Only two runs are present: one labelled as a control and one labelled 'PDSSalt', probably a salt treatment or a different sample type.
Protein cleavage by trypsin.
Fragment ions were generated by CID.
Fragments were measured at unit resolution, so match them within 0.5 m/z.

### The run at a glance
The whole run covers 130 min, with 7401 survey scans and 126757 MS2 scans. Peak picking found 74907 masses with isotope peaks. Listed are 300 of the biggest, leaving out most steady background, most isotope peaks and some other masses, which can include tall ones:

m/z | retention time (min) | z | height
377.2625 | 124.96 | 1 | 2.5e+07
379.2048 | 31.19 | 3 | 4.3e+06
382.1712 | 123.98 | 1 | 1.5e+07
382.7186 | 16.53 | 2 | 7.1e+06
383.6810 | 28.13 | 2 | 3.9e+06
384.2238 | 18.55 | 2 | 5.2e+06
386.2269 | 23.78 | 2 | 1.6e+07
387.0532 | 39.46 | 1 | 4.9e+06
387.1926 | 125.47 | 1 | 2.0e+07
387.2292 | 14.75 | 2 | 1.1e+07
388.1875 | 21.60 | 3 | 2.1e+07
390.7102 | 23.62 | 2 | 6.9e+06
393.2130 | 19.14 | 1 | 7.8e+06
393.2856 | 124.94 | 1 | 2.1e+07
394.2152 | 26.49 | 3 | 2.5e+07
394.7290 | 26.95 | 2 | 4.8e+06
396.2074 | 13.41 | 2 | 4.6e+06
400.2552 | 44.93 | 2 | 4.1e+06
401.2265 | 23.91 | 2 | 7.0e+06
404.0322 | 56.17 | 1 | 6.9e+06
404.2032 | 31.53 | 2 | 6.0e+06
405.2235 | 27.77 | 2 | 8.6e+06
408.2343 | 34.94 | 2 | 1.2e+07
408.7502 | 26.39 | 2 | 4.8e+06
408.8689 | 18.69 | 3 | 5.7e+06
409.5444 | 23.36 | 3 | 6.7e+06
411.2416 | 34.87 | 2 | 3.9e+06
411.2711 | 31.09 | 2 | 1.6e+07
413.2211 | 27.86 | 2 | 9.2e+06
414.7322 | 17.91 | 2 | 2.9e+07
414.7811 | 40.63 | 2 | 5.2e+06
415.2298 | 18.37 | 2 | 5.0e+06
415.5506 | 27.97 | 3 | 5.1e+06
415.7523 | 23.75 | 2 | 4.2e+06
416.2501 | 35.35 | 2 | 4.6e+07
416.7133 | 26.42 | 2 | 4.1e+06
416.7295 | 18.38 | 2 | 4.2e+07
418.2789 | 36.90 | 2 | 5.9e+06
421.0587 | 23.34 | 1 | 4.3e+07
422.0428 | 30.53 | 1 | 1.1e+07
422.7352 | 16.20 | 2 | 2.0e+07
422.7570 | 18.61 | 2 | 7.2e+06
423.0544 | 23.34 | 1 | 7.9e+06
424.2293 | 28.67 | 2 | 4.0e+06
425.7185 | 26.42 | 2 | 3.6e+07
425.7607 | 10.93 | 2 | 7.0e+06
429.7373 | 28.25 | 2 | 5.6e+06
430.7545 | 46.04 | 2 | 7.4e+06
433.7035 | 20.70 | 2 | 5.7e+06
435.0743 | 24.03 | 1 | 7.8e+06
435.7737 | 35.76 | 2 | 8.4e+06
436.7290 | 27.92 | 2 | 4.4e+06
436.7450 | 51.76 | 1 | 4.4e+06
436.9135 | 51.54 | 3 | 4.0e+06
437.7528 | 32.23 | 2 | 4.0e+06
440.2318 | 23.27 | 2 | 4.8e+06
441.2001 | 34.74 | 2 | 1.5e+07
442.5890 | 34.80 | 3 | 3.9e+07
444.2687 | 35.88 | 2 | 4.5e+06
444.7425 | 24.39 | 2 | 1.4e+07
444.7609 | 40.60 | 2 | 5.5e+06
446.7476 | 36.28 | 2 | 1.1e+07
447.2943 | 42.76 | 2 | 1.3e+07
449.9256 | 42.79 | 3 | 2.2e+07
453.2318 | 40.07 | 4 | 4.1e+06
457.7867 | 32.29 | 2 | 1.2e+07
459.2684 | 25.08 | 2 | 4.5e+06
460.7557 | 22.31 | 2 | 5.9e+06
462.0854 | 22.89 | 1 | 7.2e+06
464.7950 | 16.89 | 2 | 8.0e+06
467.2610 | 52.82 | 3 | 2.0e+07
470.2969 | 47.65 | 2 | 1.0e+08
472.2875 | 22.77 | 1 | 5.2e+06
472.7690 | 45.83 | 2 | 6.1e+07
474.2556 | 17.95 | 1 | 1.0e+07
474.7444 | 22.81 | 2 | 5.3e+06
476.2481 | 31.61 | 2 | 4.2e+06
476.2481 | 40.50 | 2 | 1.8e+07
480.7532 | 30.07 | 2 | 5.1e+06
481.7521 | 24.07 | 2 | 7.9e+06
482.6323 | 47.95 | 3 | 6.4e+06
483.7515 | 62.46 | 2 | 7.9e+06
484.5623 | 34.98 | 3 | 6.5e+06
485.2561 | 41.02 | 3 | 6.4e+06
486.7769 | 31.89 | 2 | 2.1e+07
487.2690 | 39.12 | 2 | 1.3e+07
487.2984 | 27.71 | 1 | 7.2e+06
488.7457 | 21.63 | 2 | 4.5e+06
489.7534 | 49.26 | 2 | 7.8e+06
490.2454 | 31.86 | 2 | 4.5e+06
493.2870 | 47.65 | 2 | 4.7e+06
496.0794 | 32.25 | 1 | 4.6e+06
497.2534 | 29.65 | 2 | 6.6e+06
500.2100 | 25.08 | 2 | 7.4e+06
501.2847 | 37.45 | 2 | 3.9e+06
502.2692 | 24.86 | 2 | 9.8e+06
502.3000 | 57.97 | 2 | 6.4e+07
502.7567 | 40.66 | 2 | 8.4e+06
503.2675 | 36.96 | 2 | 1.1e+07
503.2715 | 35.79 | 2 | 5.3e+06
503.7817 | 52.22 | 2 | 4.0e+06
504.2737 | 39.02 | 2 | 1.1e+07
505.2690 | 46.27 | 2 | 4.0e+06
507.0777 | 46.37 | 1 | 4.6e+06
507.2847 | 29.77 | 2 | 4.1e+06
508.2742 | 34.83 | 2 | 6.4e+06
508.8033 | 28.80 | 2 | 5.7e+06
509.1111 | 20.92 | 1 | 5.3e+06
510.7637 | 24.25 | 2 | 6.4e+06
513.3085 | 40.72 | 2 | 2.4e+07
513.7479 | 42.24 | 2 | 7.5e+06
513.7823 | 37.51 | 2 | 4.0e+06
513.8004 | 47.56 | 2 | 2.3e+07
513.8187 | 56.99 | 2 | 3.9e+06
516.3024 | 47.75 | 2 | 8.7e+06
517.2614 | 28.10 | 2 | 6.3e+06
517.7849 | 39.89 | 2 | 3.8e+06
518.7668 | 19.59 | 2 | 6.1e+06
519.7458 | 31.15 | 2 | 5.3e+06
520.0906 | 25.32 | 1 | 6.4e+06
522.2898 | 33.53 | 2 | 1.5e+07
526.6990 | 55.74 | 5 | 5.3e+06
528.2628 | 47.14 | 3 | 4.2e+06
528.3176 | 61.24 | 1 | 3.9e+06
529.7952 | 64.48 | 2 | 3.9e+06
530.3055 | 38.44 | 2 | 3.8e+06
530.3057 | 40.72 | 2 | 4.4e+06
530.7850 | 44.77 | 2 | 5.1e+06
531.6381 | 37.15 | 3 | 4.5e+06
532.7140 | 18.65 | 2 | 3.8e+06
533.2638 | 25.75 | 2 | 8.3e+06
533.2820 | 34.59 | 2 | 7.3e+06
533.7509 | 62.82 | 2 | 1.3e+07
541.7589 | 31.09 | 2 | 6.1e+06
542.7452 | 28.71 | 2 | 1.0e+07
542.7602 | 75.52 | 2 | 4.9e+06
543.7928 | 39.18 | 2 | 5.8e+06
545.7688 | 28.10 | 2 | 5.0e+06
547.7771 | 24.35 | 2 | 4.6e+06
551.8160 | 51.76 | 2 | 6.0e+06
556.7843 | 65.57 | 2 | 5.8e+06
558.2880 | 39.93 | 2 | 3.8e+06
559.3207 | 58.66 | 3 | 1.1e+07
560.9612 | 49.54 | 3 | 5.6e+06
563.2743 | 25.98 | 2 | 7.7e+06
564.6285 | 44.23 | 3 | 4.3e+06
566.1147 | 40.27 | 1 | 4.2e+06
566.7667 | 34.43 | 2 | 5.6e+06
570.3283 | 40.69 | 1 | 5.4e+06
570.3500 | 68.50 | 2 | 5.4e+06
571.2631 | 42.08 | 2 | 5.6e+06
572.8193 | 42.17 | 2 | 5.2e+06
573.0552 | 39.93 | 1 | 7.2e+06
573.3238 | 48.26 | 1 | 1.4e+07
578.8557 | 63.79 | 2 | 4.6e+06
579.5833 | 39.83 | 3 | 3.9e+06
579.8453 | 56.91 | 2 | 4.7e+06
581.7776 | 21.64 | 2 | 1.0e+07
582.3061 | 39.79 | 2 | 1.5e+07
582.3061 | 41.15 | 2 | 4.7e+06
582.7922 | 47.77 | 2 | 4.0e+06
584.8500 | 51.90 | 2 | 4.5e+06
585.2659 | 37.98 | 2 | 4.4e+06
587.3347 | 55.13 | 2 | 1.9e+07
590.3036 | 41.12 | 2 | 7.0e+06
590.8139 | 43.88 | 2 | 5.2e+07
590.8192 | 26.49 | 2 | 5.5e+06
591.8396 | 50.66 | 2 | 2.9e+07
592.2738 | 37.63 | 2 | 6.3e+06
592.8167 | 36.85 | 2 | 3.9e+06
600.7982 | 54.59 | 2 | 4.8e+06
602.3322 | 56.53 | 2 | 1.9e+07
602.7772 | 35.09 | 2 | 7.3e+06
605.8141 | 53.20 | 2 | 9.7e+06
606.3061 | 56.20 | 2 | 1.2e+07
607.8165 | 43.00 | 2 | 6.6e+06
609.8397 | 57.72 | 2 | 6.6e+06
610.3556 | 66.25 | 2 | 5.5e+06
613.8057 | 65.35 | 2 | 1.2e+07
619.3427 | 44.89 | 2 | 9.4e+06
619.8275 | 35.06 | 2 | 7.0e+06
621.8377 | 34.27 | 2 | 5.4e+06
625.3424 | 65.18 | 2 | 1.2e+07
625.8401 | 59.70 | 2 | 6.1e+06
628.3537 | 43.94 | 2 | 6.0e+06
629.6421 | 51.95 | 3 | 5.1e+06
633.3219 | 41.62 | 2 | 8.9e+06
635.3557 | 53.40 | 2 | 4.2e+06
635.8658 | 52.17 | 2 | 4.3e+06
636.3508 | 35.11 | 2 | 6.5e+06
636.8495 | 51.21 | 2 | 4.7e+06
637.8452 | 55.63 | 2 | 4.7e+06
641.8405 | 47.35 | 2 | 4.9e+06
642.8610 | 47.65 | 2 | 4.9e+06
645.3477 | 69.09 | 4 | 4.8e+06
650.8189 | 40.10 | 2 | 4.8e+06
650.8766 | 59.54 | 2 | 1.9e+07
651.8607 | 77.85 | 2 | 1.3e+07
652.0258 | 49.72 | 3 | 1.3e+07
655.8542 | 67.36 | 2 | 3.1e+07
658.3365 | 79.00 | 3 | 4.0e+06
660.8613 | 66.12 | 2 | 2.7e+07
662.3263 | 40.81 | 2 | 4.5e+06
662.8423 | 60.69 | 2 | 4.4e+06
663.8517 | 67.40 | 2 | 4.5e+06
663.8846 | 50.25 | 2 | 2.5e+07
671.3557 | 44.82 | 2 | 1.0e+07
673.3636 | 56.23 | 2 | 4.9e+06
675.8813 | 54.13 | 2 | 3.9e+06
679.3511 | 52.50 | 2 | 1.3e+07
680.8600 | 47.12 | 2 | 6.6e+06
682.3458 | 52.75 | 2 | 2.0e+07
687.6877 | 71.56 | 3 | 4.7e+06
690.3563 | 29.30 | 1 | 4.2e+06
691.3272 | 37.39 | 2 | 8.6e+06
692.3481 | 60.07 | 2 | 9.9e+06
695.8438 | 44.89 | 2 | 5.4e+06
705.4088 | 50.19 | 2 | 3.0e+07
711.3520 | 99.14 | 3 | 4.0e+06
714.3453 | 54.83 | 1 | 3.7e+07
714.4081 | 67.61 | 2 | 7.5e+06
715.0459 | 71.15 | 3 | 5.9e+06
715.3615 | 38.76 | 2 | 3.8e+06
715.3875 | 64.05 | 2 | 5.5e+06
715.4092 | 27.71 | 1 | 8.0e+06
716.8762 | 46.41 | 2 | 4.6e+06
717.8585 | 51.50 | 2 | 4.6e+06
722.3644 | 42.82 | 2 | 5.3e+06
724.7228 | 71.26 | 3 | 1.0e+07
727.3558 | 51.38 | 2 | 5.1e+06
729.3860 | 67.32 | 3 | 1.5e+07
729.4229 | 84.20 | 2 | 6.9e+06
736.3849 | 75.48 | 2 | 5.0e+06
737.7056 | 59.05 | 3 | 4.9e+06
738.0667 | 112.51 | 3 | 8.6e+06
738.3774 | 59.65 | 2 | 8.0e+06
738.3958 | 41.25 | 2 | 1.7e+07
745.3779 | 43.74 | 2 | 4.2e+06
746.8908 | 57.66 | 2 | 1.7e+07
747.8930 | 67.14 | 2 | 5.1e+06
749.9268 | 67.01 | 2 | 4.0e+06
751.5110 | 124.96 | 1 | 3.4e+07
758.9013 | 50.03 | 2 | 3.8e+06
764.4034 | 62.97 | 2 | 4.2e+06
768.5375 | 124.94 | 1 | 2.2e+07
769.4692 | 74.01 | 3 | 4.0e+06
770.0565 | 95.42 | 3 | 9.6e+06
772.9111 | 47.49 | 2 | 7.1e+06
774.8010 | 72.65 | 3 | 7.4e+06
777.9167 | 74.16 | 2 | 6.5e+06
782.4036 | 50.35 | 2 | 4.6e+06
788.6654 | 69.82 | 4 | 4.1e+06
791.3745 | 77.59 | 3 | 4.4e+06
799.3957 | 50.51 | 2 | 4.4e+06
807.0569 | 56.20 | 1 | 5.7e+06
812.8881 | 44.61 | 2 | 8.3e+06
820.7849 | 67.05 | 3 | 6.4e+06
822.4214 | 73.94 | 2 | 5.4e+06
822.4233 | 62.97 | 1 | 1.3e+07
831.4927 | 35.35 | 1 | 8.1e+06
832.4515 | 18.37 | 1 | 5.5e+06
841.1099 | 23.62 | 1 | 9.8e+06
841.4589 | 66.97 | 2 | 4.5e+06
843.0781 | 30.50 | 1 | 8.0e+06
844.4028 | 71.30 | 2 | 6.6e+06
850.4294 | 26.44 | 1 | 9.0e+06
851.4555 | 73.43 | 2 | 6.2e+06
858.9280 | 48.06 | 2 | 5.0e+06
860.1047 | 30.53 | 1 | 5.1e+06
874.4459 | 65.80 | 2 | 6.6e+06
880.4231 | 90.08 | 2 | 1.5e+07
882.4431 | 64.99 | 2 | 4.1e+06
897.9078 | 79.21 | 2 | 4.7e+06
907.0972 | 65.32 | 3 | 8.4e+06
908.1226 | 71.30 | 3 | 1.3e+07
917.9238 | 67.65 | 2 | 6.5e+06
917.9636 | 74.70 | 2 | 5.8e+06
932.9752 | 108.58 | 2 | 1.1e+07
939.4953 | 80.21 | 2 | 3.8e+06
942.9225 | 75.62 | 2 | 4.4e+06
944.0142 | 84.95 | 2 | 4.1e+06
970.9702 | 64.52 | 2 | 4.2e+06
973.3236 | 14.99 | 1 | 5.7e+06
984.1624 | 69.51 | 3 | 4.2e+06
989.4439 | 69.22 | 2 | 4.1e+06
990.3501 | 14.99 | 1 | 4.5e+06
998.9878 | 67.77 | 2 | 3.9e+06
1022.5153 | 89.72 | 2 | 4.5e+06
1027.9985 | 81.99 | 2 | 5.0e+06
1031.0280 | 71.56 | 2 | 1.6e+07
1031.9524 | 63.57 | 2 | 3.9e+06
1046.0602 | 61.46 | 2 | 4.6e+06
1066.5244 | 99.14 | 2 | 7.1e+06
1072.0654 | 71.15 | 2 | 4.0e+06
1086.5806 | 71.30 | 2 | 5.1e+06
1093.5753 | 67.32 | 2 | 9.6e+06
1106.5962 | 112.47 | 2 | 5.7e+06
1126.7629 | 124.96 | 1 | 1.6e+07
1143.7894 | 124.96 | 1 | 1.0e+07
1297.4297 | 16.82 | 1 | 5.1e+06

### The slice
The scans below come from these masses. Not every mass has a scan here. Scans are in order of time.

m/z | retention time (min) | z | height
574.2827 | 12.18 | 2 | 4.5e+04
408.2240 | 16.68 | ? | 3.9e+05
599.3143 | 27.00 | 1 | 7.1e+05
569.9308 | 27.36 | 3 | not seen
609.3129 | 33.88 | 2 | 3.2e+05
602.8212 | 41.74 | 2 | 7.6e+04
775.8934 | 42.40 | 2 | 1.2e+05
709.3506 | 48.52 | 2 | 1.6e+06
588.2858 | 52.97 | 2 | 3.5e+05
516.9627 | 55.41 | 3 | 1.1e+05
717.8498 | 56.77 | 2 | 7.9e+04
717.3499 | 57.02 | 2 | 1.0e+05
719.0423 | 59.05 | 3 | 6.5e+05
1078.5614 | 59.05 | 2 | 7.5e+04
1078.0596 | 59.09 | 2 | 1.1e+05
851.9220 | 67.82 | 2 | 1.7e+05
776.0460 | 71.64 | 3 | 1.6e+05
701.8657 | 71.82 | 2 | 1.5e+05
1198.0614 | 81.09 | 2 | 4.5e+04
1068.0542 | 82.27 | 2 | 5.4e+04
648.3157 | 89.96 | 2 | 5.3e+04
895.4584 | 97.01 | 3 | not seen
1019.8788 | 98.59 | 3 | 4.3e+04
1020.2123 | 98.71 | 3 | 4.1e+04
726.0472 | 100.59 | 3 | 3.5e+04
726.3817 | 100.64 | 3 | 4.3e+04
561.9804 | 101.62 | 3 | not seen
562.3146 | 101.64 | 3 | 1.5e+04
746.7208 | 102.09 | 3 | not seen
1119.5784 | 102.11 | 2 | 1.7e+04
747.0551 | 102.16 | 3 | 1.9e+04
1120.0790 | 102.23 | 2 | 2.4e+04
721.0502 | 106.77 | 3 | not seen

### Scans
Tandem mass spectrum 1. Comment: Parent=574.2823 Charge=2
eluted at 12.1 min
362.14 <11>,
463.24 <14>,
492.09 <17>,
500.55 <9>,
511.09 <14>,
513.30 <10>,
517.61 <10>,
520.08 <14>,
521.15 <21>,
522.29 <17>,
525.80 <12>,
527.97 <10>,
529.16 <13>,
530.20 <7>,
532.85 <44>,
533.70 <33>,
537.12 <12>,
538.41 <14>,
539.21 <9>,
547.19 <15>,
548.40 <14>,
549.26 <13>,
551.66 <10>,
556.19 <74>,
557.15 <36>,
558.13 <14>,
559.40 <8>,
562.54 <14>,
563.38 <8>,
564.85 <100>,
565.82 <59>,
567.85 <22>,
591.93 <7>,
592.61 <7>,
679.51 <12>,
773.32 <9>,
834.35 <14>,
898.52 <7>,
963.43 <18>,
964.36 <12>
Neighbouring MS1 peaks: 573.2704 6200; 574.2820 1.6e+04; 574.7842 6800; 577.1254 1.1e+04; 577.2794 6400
Marked peaks:
362.14  y3
463.24  y4
834.35  y7
963.43  y8
556.19  b5
564.85  precursor-H2O^2
557.15  b5+i
964.36  y8+i
Peptide: IAENQETSQK
Reliability: 99%

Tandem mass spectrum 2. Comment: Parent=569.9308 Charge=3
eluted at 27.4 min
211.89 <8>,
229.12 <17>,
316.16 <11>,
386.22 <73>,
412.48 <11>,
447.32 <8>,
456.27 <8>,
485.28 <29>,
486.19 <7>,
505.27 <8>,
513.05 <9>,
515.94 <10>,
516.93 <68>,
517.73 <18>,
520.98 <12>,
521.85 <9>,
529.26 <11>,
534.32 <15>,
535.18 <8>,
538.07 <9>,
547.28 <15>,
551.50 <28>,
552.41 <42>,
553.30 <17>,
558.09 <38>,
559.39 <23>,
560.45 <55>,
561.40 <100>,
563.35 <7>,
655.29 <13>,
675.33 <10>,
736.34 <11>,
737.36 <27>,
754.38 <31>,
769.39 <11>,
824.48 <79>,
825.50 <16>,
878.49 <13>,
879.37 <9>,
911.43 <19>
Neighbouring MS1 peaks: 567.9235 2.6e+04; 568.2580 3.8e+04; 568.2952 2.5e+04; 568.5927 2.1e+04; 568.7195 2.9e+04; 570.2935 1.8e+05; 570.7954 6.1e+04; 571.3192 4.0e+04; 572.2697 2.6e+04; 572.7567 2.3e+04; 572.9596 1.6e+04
Marked peaks:
560.45  y5
386.22  y8^2
655.29  y15^2
229.12  b4
769.39  b12
675.33  b19^2
456.27  y4-NH3
754.38  y8-NH3
Peptide: GGGGGGGGGPSAAPPGGSNSPR
Reliability: 90%

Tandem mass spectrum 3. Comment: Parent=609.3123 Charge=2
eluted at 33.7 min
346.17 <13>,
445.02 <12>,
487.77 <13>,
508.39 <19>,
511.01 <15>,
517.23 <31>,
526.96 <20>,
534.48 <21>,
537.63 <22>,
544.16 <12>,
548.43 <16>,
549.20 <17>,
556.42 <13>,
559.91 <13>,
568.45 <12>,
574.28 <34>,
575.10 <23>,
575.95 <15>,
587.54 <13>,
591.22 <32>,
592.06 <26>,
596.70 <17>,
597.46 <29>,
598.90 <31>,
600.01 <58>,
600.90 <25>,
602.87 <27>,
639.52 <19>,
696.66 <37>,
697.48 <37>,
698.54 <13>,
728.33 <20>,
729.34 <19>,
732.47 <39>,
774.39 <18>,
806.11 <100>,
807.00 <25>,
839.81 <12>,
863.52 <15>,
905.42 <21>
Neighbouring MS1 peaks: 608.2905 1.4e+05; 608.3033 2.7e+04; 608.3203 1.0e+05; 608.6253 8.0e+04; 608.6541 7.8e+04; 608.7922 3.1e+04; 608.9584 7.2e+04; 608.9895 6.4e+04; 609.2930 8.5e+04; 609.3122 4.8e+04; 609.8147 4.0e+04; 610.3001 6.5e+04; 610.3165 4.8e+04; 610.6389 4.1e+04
Marked peaks:
346.17  y4
774.39  y8
905.42  y9
517.23  y10^2
600.01  precursor-H2O^2
Peptide: IAQMEEAVAAGK
Reliability: 90%

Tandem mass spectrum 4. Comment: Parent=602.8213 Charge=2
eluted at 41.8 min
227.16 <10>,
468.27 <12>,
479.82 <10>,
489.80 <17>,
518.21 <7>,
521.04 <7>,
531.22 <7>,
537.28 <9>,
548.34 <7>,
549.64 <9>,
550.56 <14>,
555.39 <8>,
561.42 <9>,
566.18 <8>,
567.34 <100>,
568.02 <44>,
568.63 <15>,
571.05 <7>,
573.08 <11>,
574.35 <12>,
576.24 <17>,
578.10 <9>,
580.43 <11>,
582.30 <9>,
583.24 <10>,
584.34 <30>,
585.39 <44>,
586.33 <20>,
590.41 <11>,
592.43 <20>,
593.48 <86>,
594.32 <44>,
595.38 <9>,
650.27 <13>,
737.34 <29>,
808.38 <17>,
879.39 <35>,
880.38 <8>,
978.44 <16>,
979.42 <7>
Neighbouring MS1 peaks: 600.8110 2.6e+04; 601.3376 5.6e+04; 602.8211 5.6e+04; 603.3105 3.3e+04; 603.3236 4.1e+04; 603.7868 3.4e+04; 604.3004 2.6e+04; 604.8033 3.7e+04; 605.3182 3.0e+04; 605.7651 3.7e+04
Marked peaks:
650.27  y5
737.34  y6
808.38  y7
879.39  y8
978.44  y9
489.80  y9^2
227.16  b2
468.27  b5
555.39  b6
518.21  y4-NH3
537.28  b6-H2O
593.48  precursor-H2O^2
880.38  y8+i
979.42  y9+i
Peptide: LLVAASDC(+57.02)SLR
Reliability: 99%

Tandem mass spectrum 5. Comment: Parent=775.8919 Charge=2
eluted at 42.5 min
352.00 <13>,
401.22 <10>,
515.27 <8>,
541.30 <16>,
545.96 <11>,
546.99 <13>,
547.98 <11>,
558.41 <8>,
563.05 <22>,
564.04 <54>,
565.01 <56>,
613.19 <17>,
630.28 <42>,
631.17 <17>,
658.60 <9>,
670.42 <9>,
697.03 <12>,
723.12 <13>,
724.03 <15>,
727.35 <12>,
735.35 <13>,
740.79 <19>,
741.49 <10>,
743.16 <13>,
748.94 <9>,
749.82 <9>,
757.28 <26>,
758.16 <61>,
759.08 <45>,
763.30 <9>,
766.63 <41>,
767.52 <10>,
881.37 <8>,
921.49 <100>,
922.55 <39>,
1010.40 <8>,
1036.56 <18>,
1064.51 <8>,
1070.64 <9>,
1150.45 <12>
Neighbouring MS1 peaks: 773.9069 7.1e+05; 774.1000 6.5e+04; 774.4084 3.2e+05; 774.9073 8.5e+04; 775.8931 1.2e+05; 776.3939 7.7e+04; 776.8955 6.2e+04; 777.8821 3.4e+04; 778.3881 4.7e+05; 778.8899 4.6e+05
Marked peaks:
541.30  y5
670.42  y6
727.35  y7
921.49  y9
1036.56  y10
1150.45  y11
697.03  y13^2
401.22  b4
515.27  b5
630.28  b6
881.37  b9
1010.40  b10
613.19  b6-NH3
766.63  precursor-H2O^2
631.17  b6+i
922.55  y9+i
Peptide: SAELNDPPGEGPVLR
Reliability: 99%

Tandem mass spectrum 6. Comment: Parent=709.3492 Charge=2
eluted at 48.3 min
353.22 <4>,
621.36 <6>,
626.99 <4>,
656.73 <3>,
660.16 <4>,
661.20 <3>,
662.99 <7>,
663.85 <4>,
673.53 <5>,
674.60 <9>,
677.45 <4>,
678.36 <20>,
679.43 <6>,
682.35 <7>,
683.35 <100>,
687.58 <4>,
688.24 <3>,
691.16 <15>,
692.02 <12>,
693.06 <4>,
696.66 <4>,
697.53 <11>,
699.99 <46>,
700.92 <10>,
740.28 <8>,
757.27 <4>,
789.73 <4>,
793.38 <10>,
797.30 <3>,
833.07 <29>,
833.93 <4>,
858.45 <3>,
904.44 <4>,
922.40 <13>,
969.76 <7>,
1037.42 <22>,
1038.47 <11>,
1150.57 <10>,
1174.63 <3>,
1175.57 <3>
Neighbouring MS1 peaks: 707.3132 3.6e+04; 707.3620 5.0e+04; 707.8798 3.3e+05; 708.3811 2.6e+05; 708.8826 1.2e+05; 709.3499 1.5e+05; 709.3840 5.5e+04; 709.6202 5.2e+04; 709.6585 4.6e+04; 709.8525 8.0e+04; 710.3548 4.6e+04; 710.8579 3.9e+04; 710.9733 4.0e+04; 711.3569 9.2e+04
Marked peaks:
621.36  y5
678.36  y6
793.38  y7
922.40  y8
1037.42  y9
1150.57  y10
740.28  b7
797.30  b8
904.44  y8-H2O
353.22  a4
699.99  precursor-H2O^2
679.43  y6+i
1038.47  y9+i
Peptide: GPLLDEDGPSYVR
Reliability: 99%

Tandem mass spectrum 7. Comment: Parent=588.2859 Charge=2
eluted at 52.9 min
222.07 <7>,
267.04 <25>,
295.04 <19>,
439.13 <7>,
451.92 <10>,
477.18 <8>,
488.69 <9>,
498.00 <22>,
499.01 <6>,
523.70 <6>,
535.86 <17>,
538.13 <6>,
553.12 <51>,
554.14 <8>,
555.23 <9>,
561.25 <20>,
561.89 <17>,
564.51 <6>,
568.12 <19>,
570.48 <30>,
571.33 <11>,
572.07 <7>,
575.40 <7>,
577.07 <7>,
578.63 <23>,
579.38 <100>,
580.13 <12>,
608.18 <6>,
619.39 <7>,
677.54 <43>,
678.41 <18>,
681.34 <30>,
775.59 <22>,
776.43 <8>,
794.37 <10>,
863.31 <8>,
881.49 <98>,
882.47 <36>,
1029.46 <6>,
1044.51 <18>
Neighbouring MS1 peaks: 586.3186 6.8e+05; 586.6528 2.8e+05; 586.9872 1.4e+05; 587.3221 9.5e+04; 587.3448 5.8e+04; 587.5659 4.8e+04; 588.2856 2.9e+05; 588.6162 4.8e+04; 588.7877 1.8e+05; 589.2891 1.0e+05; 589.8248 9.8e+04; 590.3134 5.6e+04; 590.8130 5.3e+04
Marked peaks:
439.13  y3
568.12  y4
681.34  y5
794.37  y6
881.49  y7
1044.51  y8
295.04  b2
608.18  b5
1029.46  b8
863.31  y7-H2O
477.18  b4-H2O
267.04  a2
579.38  precursor-H2O^2
882.47  y7+i
Peptide: MYSLIEEYK
Reliability: 99%

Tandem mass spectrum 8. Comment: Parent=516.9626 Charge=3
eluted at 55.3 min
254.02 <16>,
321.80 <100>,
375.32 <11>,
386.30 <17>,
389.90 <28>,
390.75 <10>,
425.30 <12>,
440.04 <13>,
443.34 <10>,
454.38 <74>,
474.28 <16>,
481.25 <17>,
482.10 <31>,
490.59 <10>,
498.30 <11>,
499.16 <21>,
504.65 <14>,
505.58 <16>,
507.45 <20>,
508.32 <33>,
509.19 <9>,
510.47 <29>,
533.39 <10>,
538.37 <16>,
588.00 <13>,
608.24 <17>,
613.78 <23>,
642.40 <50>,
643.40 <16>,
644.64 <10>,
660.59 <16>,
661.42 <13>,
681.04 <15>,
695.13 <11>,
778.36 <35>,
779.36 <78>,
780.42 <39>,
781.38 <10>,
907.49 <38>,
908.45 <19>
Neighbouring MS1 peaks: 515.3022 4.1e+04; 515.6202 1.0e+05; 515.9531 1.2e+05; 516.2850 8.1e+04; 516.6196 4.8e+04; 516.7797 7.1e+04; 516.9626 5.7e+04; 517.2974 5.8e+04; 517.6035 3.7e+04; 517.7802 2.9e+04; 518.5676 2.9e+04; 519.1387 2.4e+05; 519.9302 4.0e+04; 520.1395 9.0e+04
Marked peaks:
375.32  y3
474.28  y4
642.40  y6
321.80  y6^2
386.30  y7^2
613.78  y11^2
778.36  b7
389.90  b7^2
907.49  b8
454.38  b8^2
588.00  b11^2
538.37  b10^2 or a5
643.40  y6+i
908.45  b8+i
Peptide: SVHLEIVEPAVSIR
Reliability: 45%
Not ruled out: SVHLELVEPAVSIR (45%)

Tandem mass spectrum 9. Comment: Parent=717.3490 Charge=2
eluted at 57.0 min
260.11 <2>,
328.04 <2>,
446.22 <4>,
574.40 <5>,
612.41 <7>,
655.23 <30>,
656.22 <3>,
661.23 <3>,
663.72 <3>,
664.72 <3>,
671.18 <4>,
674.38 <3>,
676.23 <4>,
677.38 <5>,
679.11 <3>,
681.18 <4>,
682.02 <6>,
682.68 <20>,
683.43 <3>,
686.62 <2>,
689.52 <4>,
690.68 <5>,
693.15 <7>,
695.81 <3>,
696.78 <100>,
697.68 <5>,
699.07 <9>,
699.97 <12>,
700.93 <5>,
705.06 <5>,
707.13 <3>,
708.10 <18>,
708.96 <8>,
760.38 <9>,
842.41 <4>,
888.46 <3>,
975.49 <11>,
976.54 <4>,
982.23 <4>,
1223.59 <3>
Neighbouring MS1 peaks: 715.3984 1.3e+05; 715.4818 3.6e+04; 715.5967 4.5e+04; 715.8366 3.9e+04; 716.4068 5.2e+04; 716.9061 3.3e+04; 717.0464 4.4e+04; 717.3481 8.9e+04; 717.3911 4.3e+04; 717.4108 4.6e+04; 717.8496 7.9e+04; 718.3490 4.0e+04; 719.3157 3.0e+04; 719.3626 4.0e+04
Marked peaks:
260.11  y2
446.22  y4
574.40  y5
760.38  y6
888.46  y7
975.49  y8
674.38  b6
328.04  b3-H2O
842.41  b7-H2O
708.10  precursor-H2O^2
976.54  y8+i
Peptide: ESELSQWQADLK
Reliability: 99%

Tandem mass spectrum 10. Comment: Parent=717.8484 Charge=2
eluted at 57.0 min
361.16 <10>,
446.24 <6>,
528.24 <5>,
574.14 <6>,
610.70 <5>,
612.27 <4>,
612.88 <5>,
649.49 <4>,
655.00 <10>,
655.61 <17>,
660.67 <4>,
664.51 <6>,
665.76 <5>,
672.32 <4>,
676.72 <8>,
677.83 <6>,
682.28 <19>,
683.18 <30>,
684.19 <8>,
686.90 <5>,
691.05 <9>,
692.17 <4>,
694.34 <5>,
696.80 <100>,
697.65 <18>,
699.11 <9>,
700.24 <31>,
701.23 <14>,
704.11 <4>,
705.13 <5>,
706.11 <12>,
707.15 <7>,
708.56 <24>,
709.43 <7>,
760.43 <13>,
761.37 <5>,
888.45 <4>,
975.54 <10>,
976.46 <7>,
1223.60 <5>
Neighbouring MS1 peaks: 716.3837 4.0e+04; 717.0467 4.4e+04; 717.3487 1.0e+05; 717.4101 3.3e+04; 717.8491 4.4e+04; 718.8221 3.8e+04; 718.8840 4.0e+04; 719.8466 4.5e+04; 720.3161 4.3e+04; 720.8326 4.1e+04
Marked peaks:
446.24  y4
574.14  y5
760.43  y6
888.45  y7
975.54  y8
528.24  b5-H2O
708.56  precursor-H2O^2
761.37  y6+i
976.46  y8+i
Peptide: ESELSQWQADLK picked at isotope +1
Reliability: 90%

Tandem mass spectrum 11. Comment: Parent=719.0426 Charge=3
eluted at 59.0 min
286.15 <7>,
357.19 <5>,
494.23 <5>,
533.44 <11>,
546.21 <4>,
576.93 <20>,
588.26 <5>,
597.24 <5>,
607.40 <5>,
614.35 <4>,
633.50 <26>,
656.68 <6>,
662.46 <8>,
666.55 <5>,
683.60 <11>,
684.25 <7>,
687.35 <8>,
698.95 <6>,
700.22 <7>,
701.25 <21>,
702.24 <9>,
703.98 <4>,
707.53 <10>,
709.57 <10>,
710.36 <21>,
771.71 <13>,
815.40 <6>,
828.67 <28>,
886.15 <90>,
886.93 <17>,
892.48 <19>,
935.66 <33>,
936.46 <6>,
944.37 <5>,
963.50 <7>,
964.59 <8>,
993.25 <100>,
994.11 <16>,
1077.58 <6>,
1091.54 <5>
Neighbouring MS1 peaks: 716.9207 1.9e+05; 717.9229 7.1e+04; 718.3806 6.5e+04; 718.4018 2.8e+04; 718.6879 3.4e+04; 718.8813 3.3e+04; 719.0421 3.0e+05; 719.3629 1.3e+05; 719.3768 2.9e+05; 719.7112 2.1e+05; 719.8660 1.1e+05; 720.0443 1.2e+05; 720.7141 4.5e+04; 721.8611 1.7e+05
Marked peaks:
588.26  y5
687.35  y6
815.40  y7
533.44  y9^2
576.93  y10^2
633.50  y11^2
771.71  y13^2
828.67  y14^2
886.15  y15^2
935.66  y16^2
993.25  y17^2
700.22  y18^3
286.15  b3
597.24  b6-NH3
710.36  b7-NH3
357.19  a4
Peptide: GLDVDNLYISHIQVNQAQK
Reliability: 99%

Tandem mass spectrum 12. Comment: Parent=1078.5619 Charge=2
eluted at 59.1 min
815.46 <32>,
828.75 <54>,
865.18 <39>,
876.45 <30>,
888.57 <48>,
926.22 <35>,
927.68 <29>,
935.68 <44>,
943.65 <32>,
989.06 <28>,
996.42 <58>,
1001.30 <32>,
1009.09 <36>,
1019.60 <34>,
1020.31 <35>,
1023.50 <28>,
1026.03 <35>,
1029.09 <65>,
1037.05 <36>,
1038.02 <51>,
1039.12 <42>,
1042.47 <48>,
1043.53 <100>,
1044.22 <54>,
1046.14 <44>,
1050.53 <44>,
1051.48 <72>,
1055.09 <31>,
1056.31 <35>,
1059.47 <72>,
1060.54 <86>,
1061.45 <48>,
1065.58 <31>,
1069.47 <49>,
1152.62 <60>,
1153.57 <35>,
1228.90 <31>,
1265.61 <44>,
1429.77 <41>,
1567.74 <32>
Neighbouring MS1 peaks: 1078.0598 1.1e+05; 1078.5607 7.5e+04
Marked peaks:
815.46  y7
1065.58  y9
1152.62  y10
1265.61  y11
828.75  y14^2
935.68  y16^2
1567.74  b14
1069.47  precursor-H2O^2
1153.57  y10+i
Peptide: GLDVDNLYISHIQVNQAQK picked at isotope +1
Reliability: 75%

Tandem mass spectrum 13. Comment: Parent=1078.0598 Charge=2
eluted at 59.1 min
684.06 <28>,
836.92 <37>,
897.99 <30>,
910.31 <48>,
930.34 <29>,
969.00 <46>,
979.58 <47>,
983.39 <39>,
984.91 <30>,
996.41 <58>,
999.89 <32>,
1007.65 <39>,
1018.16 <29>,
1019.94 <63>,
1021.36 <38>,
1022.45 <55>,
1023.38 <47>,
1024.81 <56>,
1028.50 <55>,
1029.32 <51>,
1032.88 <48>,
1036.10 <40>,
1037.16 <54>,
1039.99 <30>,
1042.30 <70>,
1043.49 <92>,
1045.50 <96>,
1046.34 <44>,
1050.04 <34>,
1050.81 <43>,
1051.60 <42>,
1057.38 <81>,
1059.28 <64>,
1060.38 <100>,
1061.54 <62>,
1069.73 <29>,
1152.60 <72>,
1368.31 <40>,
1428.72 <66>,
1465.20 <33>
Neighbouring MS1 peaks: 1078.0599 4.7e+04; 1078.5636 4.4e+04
Marked peaks:
1152.60  y10
1428.72  y12
Peptide: GLDVDNLYISHIQVNQAQK
Reliability: 60%
Not ruled out: SC(+57.02)FAVPVRTSSSSLRISGSR picked at isotope +1 (10%)

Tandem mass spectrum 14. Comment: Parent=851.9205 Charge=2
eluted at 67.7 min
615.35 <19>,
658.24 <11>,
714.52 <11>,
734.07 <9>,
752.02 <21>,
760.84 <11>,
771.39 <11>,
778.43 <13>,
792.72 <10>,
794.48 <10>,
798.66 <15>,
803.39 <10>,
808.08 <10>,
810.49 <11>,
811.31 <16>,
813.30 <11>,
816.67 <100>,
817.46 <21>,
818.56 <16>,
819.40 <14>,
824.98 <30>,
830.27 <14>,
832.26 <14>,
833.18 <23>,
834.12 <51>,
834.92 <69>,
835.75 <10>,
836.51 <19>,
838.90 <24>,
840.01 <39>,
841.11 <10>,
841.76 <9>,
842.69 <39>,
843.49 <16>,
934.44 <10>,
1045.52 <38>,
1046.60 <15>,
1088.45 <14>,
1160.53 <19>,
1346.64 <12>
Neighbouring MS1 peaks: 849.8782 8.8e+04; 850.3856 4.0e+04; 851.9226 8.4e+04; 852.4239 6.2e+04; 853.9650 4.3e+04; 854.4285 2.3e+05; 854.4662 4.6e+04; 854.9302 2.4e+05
Marked peaks:
615.35  y6
778.43  y7
1045.52  y10
1160.53  y11
1346.64  y13
752.02  y15^2
816.67  y16^2
658.24  b7
1088.45  b11
842.69  precursor-H2O^2
1046.60  y10+i
Peptide: AEGVGEDPLGYLANAAR
Reliability: 99%

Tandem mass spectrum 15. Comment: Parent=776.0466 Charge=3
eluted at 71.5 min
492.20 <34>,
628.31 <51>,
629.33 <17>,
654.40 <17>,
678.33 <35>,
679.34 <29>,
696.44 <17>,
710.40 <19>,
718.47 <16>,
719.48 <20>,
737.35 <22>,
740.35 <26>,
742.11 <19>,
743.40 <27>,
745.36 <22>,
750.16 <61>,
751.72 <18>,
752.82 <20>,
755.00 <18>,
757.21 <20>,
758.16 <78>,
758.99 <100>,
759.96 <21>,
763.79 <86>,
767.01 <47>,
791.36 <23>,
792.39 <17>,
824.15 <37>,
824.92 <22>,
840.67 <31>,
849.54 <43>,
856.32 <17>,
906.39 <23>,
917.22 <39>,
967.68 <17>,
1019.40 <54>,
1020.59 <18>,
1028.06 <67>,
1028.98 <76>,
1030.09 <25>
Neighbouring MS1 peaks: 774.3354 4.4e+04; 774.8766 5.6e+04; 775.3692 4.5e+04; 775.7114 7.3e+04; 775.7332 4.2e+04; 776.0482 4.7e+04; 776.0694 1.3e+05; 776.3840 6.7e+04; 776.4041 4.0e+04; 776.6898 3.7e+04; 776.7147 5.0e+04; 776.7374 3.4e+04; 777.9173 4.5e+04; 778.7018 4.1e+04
Marked peaks: no ion series assigned
Peptide: not identified

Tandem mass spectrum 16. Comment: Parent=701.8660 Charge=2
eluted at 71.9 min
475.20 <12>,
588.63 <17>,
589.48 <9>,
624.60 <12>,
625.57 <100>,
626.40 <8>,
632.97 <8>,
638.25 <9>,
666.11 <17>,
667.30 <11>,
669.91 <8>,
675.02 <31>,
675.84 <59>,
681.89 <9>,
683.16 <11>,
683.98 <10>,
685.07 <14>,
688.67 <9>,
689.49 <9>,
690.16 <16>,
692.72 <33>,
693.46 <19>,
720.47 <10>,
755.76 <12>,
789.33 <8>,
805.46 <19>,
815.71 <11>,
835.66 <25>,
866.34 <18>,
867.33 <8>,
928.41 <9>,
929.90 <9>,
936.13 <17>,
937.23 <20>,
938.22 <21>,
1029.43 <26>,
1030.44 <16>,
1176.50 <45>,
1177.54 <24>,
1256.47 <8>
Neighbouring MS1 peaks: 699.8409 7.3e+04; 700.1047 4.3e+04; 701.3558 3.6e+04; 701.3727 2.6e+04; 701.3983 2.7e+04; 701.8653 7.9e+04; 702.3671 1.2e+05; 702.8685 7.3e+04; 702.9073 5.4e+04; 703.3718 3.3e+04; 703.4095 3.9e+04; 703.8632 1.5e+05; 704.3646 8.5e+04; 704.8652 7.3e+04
Marked peaks:
475.20  y5
638.25  y6
866.34  y8
1029.43  y9
1176.50  y10
928.41  b7
1256.47  b11
692.72  precursor-H2O^2
867.33  y8+i
1030.44  y9+i
1177.54  y10+i
Peptide: LLFYDLYGDGVK
Reliability: 99%

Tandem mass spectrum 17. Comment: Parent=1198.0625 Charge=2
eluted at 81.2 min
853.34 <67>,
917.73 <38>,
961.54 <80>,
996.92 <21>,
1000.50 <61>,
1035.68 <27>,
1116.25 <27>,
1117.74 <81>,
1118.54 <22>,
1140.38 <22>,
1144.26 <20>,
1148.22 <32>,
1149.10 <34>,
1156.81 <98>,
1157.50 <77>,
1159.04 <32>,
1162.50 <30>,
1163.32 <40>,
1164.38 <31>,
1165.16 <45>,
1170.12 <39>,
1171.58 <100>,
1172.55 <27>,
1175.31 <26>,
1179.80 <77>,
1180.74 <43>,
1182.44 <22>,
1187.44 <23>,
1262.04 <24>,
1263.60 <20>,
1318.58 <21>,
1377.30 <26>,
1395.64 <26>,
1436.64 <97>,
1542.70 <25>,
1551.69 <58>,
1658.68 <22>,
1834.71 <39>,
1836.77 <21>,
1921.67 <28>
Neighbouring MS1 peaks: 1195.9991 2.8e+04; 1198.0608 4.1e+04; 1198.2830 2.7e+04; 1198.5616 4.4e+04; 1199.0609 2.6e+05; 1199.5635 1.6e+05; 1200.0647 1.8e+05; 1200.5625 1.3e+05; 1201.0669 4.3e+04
Marked peaks:
853.34  y7
1000.50  y8
1163.32  y9
1834.71  y16
917.73  y16^2
1921.67  y17
961.54  y17^2
1395.64  b13
1542.70  b14
1164.38  y9+i
Peptide: FNIVSPGADMTVYFPYTETDK
Reliability: 90%

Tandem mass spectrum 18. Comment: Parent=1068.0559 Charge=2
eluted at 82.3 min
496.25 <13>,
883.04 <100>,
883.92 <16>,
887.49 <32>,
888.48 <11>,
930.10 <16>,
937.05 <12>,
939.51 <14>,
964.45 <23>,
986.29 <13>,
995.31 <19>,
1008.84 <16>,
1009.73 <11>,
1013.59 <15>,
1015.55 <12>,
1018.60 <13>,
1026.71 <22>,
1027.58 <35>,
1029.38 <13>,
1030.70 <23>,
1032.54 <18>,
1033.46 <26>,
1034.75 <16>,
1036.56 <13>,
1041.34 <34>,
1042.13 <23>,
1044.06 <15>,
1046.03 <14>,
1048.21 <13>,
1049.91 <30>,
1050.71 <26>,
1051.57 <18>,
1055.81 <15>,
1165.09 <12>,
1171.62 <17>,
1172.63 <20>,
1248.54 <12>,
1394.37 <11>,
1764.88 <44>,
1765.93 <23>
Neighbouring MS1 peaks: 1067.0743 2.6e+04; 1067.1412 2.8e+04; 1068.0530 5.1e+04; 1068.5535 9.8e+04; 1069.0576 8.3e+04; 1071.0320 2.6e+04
Marked peaks:
496.25  y4
964.45  y9
1764.88  y16
883.04  y16^2
939.51  y17^2
1171.62  b11
1018.60  y10-NH3
1030.70  y19-H2O^2
1765.93  y16+i
Peptide: GEAIPLEYNLAGLNAISFDK
Reliability: 60%

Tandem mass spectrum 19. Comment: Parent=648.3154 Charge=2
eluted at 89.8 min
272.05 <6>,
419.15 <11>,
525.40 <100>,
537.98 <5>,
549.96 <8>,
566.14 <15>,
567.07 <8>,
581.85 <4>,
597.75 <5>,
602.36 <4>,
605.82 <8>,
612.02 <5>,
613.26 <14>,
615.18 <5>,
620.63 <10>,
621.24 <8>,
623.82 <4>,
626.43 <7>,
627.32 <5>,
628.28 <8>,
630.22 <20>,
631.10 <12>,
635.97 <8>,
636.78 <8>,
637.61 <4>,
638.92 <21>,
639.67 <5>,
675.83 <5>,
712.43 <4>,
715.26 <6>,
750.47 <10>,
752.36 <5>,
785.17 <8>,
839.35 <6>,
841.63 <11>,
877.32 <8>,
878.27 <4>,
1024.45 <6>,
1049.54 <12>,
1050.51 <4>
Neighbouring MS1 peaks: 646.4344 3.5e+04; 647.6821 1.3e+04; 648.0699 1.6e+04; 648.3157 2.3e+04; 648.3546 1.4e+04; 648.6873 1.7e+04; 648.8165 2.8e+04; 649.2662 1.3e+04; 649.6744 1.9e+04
Marked peaks:
272.05  y2
419.15  y3
566.14  y4
752.36  y5
839.35  y6
1049.54  y8
525.40  y8^2
877.32  b7
1024.45  b8
878.27  b7+i
1050.51  y8+i
Peptide: DMPLSWFFPR
Reliability: 99%

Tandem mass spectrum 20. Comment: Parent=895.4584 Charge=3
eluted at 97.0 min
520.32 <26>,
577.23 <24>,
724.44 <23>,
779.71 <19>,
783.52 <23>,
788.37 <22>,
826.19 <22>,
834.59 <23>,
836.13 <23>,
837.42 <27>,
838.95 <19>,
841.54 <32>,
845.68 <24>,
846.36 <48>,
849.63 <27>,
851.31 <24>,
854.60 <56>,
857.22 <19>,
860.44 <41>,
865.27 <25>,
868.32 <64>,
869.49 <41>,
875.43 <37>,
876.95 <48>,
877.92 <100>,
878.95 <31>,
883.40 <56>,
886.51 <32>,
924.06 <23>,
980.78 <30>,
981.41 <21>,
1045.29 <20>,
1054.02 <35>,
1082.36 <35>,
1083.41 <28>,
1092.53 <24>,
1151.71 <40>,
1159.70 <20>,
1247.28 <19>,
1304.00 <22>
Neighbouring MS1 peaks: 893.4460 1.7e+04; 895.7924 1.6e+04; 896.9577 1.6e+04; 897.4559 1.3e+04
Marked peaks:
520.32  y4
577.23  y5
724.44  y6
837.42  y7
788.37  b16^2
846.36  b17^2
924.06  b19^2
980.78  b20^2
1054.02  b21^2
1082.36  b22^2
1045.29  b21-H2O^2
Peptide: DPAVPVISAPADLEEADGVLFGFPTR picked at isotope +1
Reliability: 60%

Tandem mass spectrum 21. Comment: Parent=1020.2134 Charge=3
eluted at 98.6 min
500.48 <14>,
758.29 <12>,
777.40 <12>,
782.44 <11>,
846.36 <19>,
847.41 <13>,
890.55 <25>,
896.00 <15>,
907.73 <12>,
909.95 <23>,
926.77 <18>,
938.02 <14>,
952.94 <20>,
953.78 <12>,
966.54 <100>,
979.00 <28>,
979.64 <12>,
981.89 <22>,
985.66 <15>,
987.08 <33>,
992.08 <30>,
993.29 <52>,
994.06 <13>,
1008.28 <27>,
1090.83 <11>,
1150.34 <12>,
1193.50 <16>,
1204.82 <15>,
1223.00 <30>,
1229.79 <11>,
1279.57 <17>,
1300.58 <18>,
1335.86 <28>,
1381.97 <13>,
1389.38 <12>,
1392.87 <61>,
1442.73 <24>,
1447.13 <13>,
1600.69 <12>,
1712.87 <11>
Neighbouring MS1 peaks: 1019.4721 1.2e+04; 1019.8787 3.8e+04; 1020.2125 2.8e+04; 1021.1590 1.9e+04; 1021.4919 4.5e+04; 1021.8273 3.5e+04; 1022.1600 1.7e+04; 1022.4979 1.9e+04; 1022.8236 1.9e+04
Marked peaks:
500.48  y4
985.66  y8
1442.73  y12
846.36  b9
993.29  b21^2
1223.00  b25^2
1279.57  b26^2
1335.86  b27^2
1204.82  y24-H2O^2
1389.38  y28-H2O^2
847.41  b9+i
Peptide: NFLGQAAGSPGAGLSGQTIQESMQLLLLVR picked at isotope +2
Reliability: 50%
Not ruled out: NFLGQAAGSPGAGLSGQ(+0.98)TIQESMQLLLLVR picked at isotope +1 (5%)

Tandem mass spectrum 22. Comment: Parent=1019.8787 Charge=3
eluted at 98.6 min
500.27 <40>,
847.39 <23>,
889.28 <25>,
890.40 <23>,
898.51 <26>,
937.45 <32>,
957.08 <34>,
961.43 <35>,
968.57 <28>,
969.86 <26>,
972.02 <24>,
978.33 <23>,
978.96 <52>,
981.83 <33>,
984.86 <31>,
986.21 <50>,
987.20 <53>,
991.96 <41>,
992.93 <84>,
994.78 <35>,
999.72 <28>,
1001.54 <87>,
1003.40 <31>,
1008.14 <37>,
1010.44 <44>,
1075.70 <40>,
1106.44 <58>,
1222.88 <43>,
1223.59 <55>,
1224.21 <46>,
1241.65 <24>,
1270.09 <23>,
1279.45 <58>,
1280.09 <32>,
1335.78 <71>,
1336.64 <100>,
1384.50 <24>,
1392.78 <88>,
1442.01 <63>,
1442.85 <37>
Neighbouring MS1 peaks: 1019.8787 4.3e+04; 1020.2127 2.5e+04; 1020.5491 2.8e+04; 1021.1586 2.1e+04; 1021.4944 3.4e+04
Marked peaks:
500.27  y4
1106.44  y21^2
1241.65  b14
992.93  b21^2
1222.88  b25^2
1279.45  b26^2
1335.78  b27^2
1442.01  b29^2
968.57  y8-NH3
1223.59  b14-H2O
1270.09  b26-H2O^2
Peptide: NFLGQAAGSPGAGLSGQTIQESMQLLLLVR picked at isotope +1
Reliability: 60%

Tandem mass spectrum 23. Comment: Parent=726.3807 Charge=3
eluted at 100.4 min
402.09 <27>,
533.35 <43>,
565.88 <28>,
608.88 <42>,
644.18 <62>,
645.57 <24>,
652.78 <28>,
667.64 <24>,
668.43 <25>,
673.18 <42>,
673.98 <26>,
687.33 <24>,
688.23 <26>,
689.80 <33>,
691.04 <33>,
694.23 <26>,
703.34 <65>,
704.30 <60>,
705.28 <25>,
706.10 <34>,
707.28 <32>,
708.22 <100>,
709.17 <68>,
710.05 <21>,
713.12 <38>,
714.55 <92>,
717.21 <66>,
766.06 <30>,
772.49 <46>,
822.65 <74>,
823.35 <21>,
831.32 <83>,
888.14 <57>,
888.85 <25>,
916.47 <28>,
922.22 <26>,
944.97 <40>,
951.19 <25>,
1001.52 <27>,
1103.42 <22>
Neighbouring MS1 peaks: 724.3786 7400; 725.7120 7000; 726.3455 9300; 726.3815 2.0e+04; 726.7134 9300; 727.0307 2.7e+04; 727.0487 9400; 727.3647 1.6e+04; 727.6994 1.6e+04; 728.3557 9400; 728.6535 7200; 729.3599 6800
Marked peaks:
402.09  y3
533.35  y4
703.34  y6
831.32  y8
1103.42  b11
608.88  b12^2
673.18  b13^2
766.06  b16^2
888.14  b18^2
944.97  b19^2
1001.52  b20^2
822.65  y15^2 or b17^2
Peptide: SALM(+15.99)GGC(+57.02)LLALIEGAGLMLNR picked at isotope +1
Reliability: 85%

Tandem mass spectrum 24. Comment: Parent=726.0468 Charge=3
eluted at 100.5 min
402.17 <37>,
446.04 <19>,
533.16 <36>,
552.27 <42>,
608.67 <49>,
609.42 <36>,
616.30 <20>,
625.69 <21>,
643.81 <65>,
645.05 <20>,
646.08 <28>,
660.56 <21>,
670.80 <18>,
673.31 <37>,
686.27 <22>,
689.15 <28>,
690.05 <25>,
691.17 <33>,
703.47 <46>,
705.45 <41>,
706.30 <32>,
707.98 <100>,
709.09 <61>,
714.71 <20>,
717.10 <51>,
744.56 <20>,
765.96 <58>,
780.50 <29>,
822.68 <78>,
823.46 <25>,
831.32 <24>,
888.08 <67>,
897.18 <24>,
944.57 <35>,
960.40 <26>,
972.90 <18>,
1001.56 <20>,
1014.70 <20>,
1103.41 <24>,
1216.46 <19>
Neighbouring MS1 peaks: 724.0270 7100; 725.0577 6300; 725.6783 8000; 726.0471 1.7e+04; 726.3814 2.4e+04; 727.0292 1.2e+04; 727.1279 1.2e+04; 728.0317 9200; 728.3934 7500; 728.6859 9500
Marked peaks:
402.17  y3
703.47  y6
831.32  y8
960.40  y9
1103.41  b11
552.27  b11^2
1216.46  b12
608.67  b12^2
673.31  b13^2
765.96  b16^2
888.08  b18^2
944.57  b19^2
1001.56  b20^2
533.16  y4 or b6
686.27  y6-NH3 or y13^2
822.68  y15^2 or b17^2
Peptide: SALM(+15.99)GGC(+57.02)LLALIEGAGLMLNR
Reliability: 90%

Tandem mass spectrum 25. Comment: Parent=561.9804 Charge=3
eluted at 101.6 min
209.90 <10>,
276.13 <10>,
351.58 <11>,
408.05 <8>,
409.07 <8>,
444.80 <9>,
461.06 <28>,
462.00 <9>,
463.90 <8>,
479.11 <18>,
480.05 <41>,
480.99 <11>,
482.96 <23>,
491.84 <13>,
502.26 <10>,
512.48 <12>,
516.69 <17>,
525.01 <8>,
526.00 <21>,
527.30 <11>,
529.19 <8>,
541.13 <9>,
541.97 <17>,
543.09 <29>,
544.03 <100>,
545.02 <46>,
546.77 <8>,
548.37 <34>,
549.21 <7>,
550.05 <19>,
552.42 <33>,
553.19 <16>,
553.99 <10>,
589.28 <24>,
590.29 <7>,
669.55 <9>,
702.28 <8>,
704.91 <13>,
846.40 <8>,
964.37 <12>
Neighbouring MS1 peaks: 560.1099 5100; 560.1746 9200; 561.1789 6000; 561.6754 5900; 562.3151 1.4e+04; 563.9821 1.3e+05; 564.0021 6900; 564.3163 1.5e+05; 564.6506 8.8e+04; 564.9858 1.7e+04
Marked peaks:
276.13  y2
461.06  y4
589.28  y5
702.28  y6
444.80  y8^2
491.84  b9^2
548.37  b10^2
669.55  b12^2
704.91  b13^2
482.96  b9-H2O^2
462.00  y4+i
590.29  y5+i
Peptide: TPLEELLSVIQNATR
Reliability: 90%

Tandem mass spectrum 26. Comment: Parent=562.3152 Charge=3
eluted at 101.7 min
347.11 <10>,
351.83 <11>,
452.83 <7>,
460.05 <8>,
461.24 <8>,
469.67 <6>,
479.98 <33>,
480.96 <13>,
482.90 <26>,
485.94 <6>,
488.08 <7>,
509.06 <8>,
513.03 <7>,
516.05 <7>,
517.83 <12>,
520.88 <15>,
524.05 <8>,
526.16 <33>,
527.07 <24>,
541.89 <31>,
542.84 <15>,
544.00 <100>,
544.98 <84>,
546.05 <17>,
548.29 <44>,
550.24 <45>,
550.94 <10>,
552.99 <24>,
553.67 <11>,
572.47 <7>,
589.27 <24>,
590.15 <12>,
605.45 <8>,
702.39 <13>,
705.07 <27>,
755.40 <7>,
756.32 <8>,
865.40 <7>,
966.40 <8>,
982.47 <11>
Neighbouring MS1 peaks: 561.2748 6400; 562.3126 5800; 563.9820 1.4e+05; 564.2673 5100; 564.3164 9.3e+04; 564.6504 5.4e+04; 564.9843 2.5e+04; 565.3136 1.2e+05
Marked peaks:
347.11  y3
461.24  y4
589.27  y5
702.39  y6
351.83  y6^2
982.47  b9
548.29  b10^2
705.07  b13^2
755.40  b14^2
865.40  b8-H2O
482.90  b9-H2O^2
590.15  y5+i
Peptide: TPLEELLSVIQNATR picked at isotope +1
Reliability: 90%

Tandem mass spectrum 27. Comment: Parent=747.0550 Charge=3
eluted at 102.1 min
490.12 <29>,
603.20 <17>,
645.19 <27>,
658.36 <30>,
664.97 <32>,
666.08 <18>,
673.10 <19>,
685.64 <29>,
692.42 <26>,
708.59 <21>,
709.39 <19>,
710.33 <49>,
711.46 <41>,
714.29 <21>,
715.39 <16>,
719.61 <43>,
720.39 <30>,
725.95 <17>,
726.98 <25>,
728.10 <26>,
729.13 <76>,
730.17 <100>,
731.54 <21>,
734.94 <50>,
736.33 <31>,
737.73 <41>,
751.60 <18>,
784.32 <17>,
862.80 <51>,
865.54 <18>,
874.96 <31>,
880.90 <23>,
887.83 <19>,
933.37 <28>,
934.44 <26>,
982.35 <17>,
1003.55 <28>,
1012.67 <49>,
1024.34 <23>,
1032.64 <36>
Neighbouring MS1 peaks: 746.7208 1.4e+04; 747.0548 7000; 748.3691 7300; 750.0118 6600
Marked peaks:
490.12  y4
933.37  y8
1012.67  y18^2
874.96  b16^2
1032.64  b19^2
714.29  y6-H2O
603.20  b6 or y5
Peptide: TLSVSDVFLETLSNELDLSR picked at isotope +1
Reliability: 55%

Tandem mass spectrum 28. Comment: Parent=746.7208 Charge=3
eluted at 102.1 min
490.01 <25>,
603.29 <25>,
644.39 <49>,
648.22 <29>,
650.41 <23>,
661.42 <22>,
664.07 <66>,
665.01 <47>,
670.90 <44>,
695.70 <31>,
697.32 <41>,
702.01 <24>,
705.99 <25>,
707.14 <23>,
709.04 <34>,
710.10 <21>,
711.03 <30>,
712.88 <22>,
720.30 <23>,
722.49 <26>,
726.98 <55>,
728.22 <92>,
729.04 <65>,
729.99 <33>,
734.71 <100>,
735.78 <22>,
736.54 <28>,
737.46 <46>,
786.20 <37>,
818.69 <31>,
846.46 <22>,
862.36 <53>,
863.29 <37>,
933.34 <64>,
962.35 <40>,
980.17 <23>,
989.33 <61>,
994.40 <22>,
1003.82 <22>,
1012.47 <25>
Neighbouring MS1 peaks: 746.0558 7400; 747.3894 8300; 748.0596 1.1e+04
Marked peaks:
490.01  y4
846.46  y7
933.34  y8
695.70  y12^2
1012.47  y18^2
962.35  b9
697.32  b13^2
989.33  b18^2
980.17  b18-H2O^2
603.29  y5 or b6
818.69  y14^2 or b15^2
Peptide: TLSVSDVFLETLSNELDLSR
Reliability: 90%

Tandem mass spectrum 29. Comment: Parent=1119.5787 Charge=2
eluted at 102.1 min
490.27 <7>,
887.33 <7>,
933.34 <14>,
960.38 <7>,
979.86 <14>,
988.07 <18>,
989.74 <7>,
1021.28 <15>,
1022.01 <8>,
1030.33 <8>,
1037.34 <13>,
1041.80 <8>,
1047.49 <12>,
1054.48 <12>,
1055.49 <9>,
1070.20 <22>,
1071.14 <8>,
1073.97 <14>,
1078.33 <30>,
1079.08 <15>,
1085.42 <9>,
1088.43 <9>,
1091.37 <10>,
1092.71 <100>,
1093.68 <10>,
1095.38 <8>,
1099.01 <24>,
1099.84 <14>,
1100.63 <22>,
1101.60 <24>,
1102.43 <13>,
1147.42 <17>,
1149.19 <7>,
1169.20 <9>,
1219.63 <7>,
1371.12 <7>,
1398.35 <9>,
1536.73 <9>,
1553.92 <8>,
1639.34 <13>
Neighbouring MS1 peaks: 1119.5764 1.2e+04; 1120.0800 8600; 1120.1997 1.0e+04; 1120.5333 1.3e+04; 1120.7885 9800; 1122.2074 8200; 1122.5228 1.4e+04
Marked peaks:
490.27  y4
933.34  y8
1147.42  y10
1536.73  y13
1091.37  b10
Peptide: TLSVSDVFLETLSNELDLSR
Reliability: 60%

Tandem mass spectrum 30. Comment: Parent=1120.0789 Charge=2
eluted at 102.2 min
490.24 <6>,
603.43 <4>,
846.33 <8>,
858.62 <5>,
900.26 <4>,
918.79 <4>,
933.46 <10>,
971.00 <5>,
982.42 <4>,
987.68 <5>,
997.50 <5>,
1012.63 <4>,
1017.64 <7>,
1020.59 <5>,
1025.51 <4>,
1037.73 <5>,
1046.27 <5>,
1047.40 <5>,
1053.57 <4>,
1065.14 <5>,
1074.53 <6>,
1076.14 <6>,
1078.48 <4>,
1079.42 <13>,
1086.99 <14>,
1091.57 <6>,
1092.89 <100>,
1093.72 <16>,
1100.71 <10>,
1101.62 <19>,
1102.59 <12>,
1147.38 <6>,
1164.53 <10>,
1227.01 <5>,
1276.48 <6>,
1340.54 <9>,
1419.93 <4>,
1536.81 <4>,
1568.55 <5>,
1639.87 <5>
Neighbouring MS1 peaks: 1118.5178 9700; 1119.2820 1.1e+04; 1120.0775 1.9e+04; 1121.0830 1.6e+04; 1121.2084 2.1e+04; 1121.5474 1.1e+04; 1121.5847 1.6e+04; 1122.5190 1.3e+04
Marked peaks:
490.24  y4
846.33  y7
933.46  y8
1046.27  y9
1147.38  y10
1276.48  y11
1536.81  y13
1012.63  y18^2
1091.57  b10
1164.53  a11
Peptide: TLSVSDVFLETLSNELDLSR picked at isotope +1
Reliability: 90%

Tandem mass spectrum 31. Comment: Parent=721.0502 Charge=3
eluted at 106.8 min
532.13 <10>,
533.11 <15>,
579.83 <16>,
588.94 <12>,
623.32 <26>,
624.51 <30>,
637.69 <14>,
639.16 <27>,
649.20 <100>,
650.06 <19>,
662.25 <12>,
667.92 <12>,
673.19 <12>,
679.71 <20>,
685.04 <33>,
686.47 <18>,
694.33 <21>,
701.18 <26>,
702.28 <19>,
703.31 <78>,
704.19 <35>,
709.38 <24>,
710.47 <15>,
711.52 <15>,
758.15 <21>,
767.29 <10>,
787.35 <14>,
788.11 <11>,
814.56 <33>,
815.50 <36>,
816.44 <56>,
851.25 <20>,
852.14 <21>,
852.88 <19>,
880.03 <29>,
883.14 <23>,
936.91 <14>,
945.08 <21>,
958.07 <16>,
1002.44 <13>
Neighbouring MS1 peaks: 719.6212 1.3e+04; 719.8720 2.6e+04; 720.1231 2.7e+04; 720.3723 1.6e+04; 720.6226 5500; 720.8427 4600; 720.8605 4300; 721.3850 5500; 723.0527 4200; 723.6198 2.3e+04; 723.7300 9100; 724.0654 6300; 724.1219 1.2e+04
Marked peaks:
533.11  y4
703.31  y6
851.25  y16^2
945.08  y18^2
758.15  b16^2
814.56  b17^2
685.04  b14-H2O^2
704.19  y6+i
Peptide: SALMGGC(+57.02)LLALIEGAGLMLNR picked at isotope +1
Reliability: 35%

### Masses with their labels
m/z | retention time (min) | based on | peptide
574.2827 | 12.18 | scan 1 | IAENQETSQK
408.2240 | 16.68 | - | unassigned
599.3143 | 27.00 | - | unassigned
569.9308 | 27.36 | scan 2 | GGGGGGGGGPSAAPPGGSNSPR
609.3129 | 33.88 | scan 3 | IAQMEEAVAAGK
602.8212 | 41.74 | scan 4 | LLVAASDC(+57.02)SLR
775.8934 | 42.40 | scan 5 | SAELNDPPGEGPVLR
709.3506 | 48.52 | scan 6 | GPLLDEDGPSYVR
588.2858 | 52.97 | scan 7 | MYSLIEEYK
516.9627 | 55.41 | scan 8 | SVHLEIVEPAVSIR (I or L uncertain)
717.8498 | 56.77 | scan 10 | ESELSQWQADLK picked at isotope +1
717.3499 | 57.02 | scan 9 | ESELSQWQADLK
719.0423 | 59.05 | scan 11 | GLDVDNLYISHIQVNQAQK
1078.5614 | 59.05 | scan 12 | GLDVDNLYISHIQVNQAQK picked at isotope +1 (uncertain)
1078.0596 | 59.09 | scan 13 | GLDVDNLYISHIQVNQAQK (uncertain)
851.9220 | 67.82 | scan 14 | AEGVGEDPLGYLANAAR
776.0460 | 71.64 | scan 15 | unassigned
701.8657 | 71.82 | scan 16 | LLFYDLYGDGVK
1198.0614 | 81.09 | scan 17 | FNIVSPGADMTVYFPYTETDK
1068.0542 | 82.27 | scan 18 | GEAIPLEYNLAGLNAISFDK (uncertain)
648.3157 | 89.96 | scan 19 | DMPLSWFFPR
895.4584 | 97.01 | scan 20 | DPAVPVISAPADLEEADGVLFGFPTR picked at isotope +1 (uncertain)
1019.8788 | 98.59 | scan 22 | NFLGQAAGSPGAGLSGQTIQESMQLLLLVR picked at isotope +1 (uncertain)
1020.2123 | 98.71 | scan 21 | NFLGQAAGSPGAGLSGQTIQESMQLLLLVR picked at isotope +2 (only a guess)
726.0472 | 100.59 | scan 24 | SALM(+15.99)GGC(+57.02)LLALIEGAGLMLNR
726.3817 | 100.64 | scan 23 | SALM(+15.99)GGC(+57.02)LLALIEGAGLMLNR picked at isotope +1
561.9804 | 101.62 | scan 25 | TPLEELLSVIQNATR
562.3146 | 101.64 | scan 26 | TPLEELLSVIQNATR picked at isotope +1
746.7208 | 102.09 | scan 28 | TLSVSDVFLETLSNELDLSR
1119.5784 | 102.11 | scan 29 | TLSVSDVFLETLSNELDLSR (uncertain)
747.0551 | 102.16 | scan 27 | TLSVSDVFLETLSNELDLSR picked at isotope +1 (uncertain)
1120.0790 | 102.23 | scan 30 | TLSVSDVFLETLSNELDLSR picked at isotope +1
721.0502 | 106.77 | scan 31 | SALMGGC(+57.02)LLALIEGAGLMLNR picked at isotope +1 (only a guess)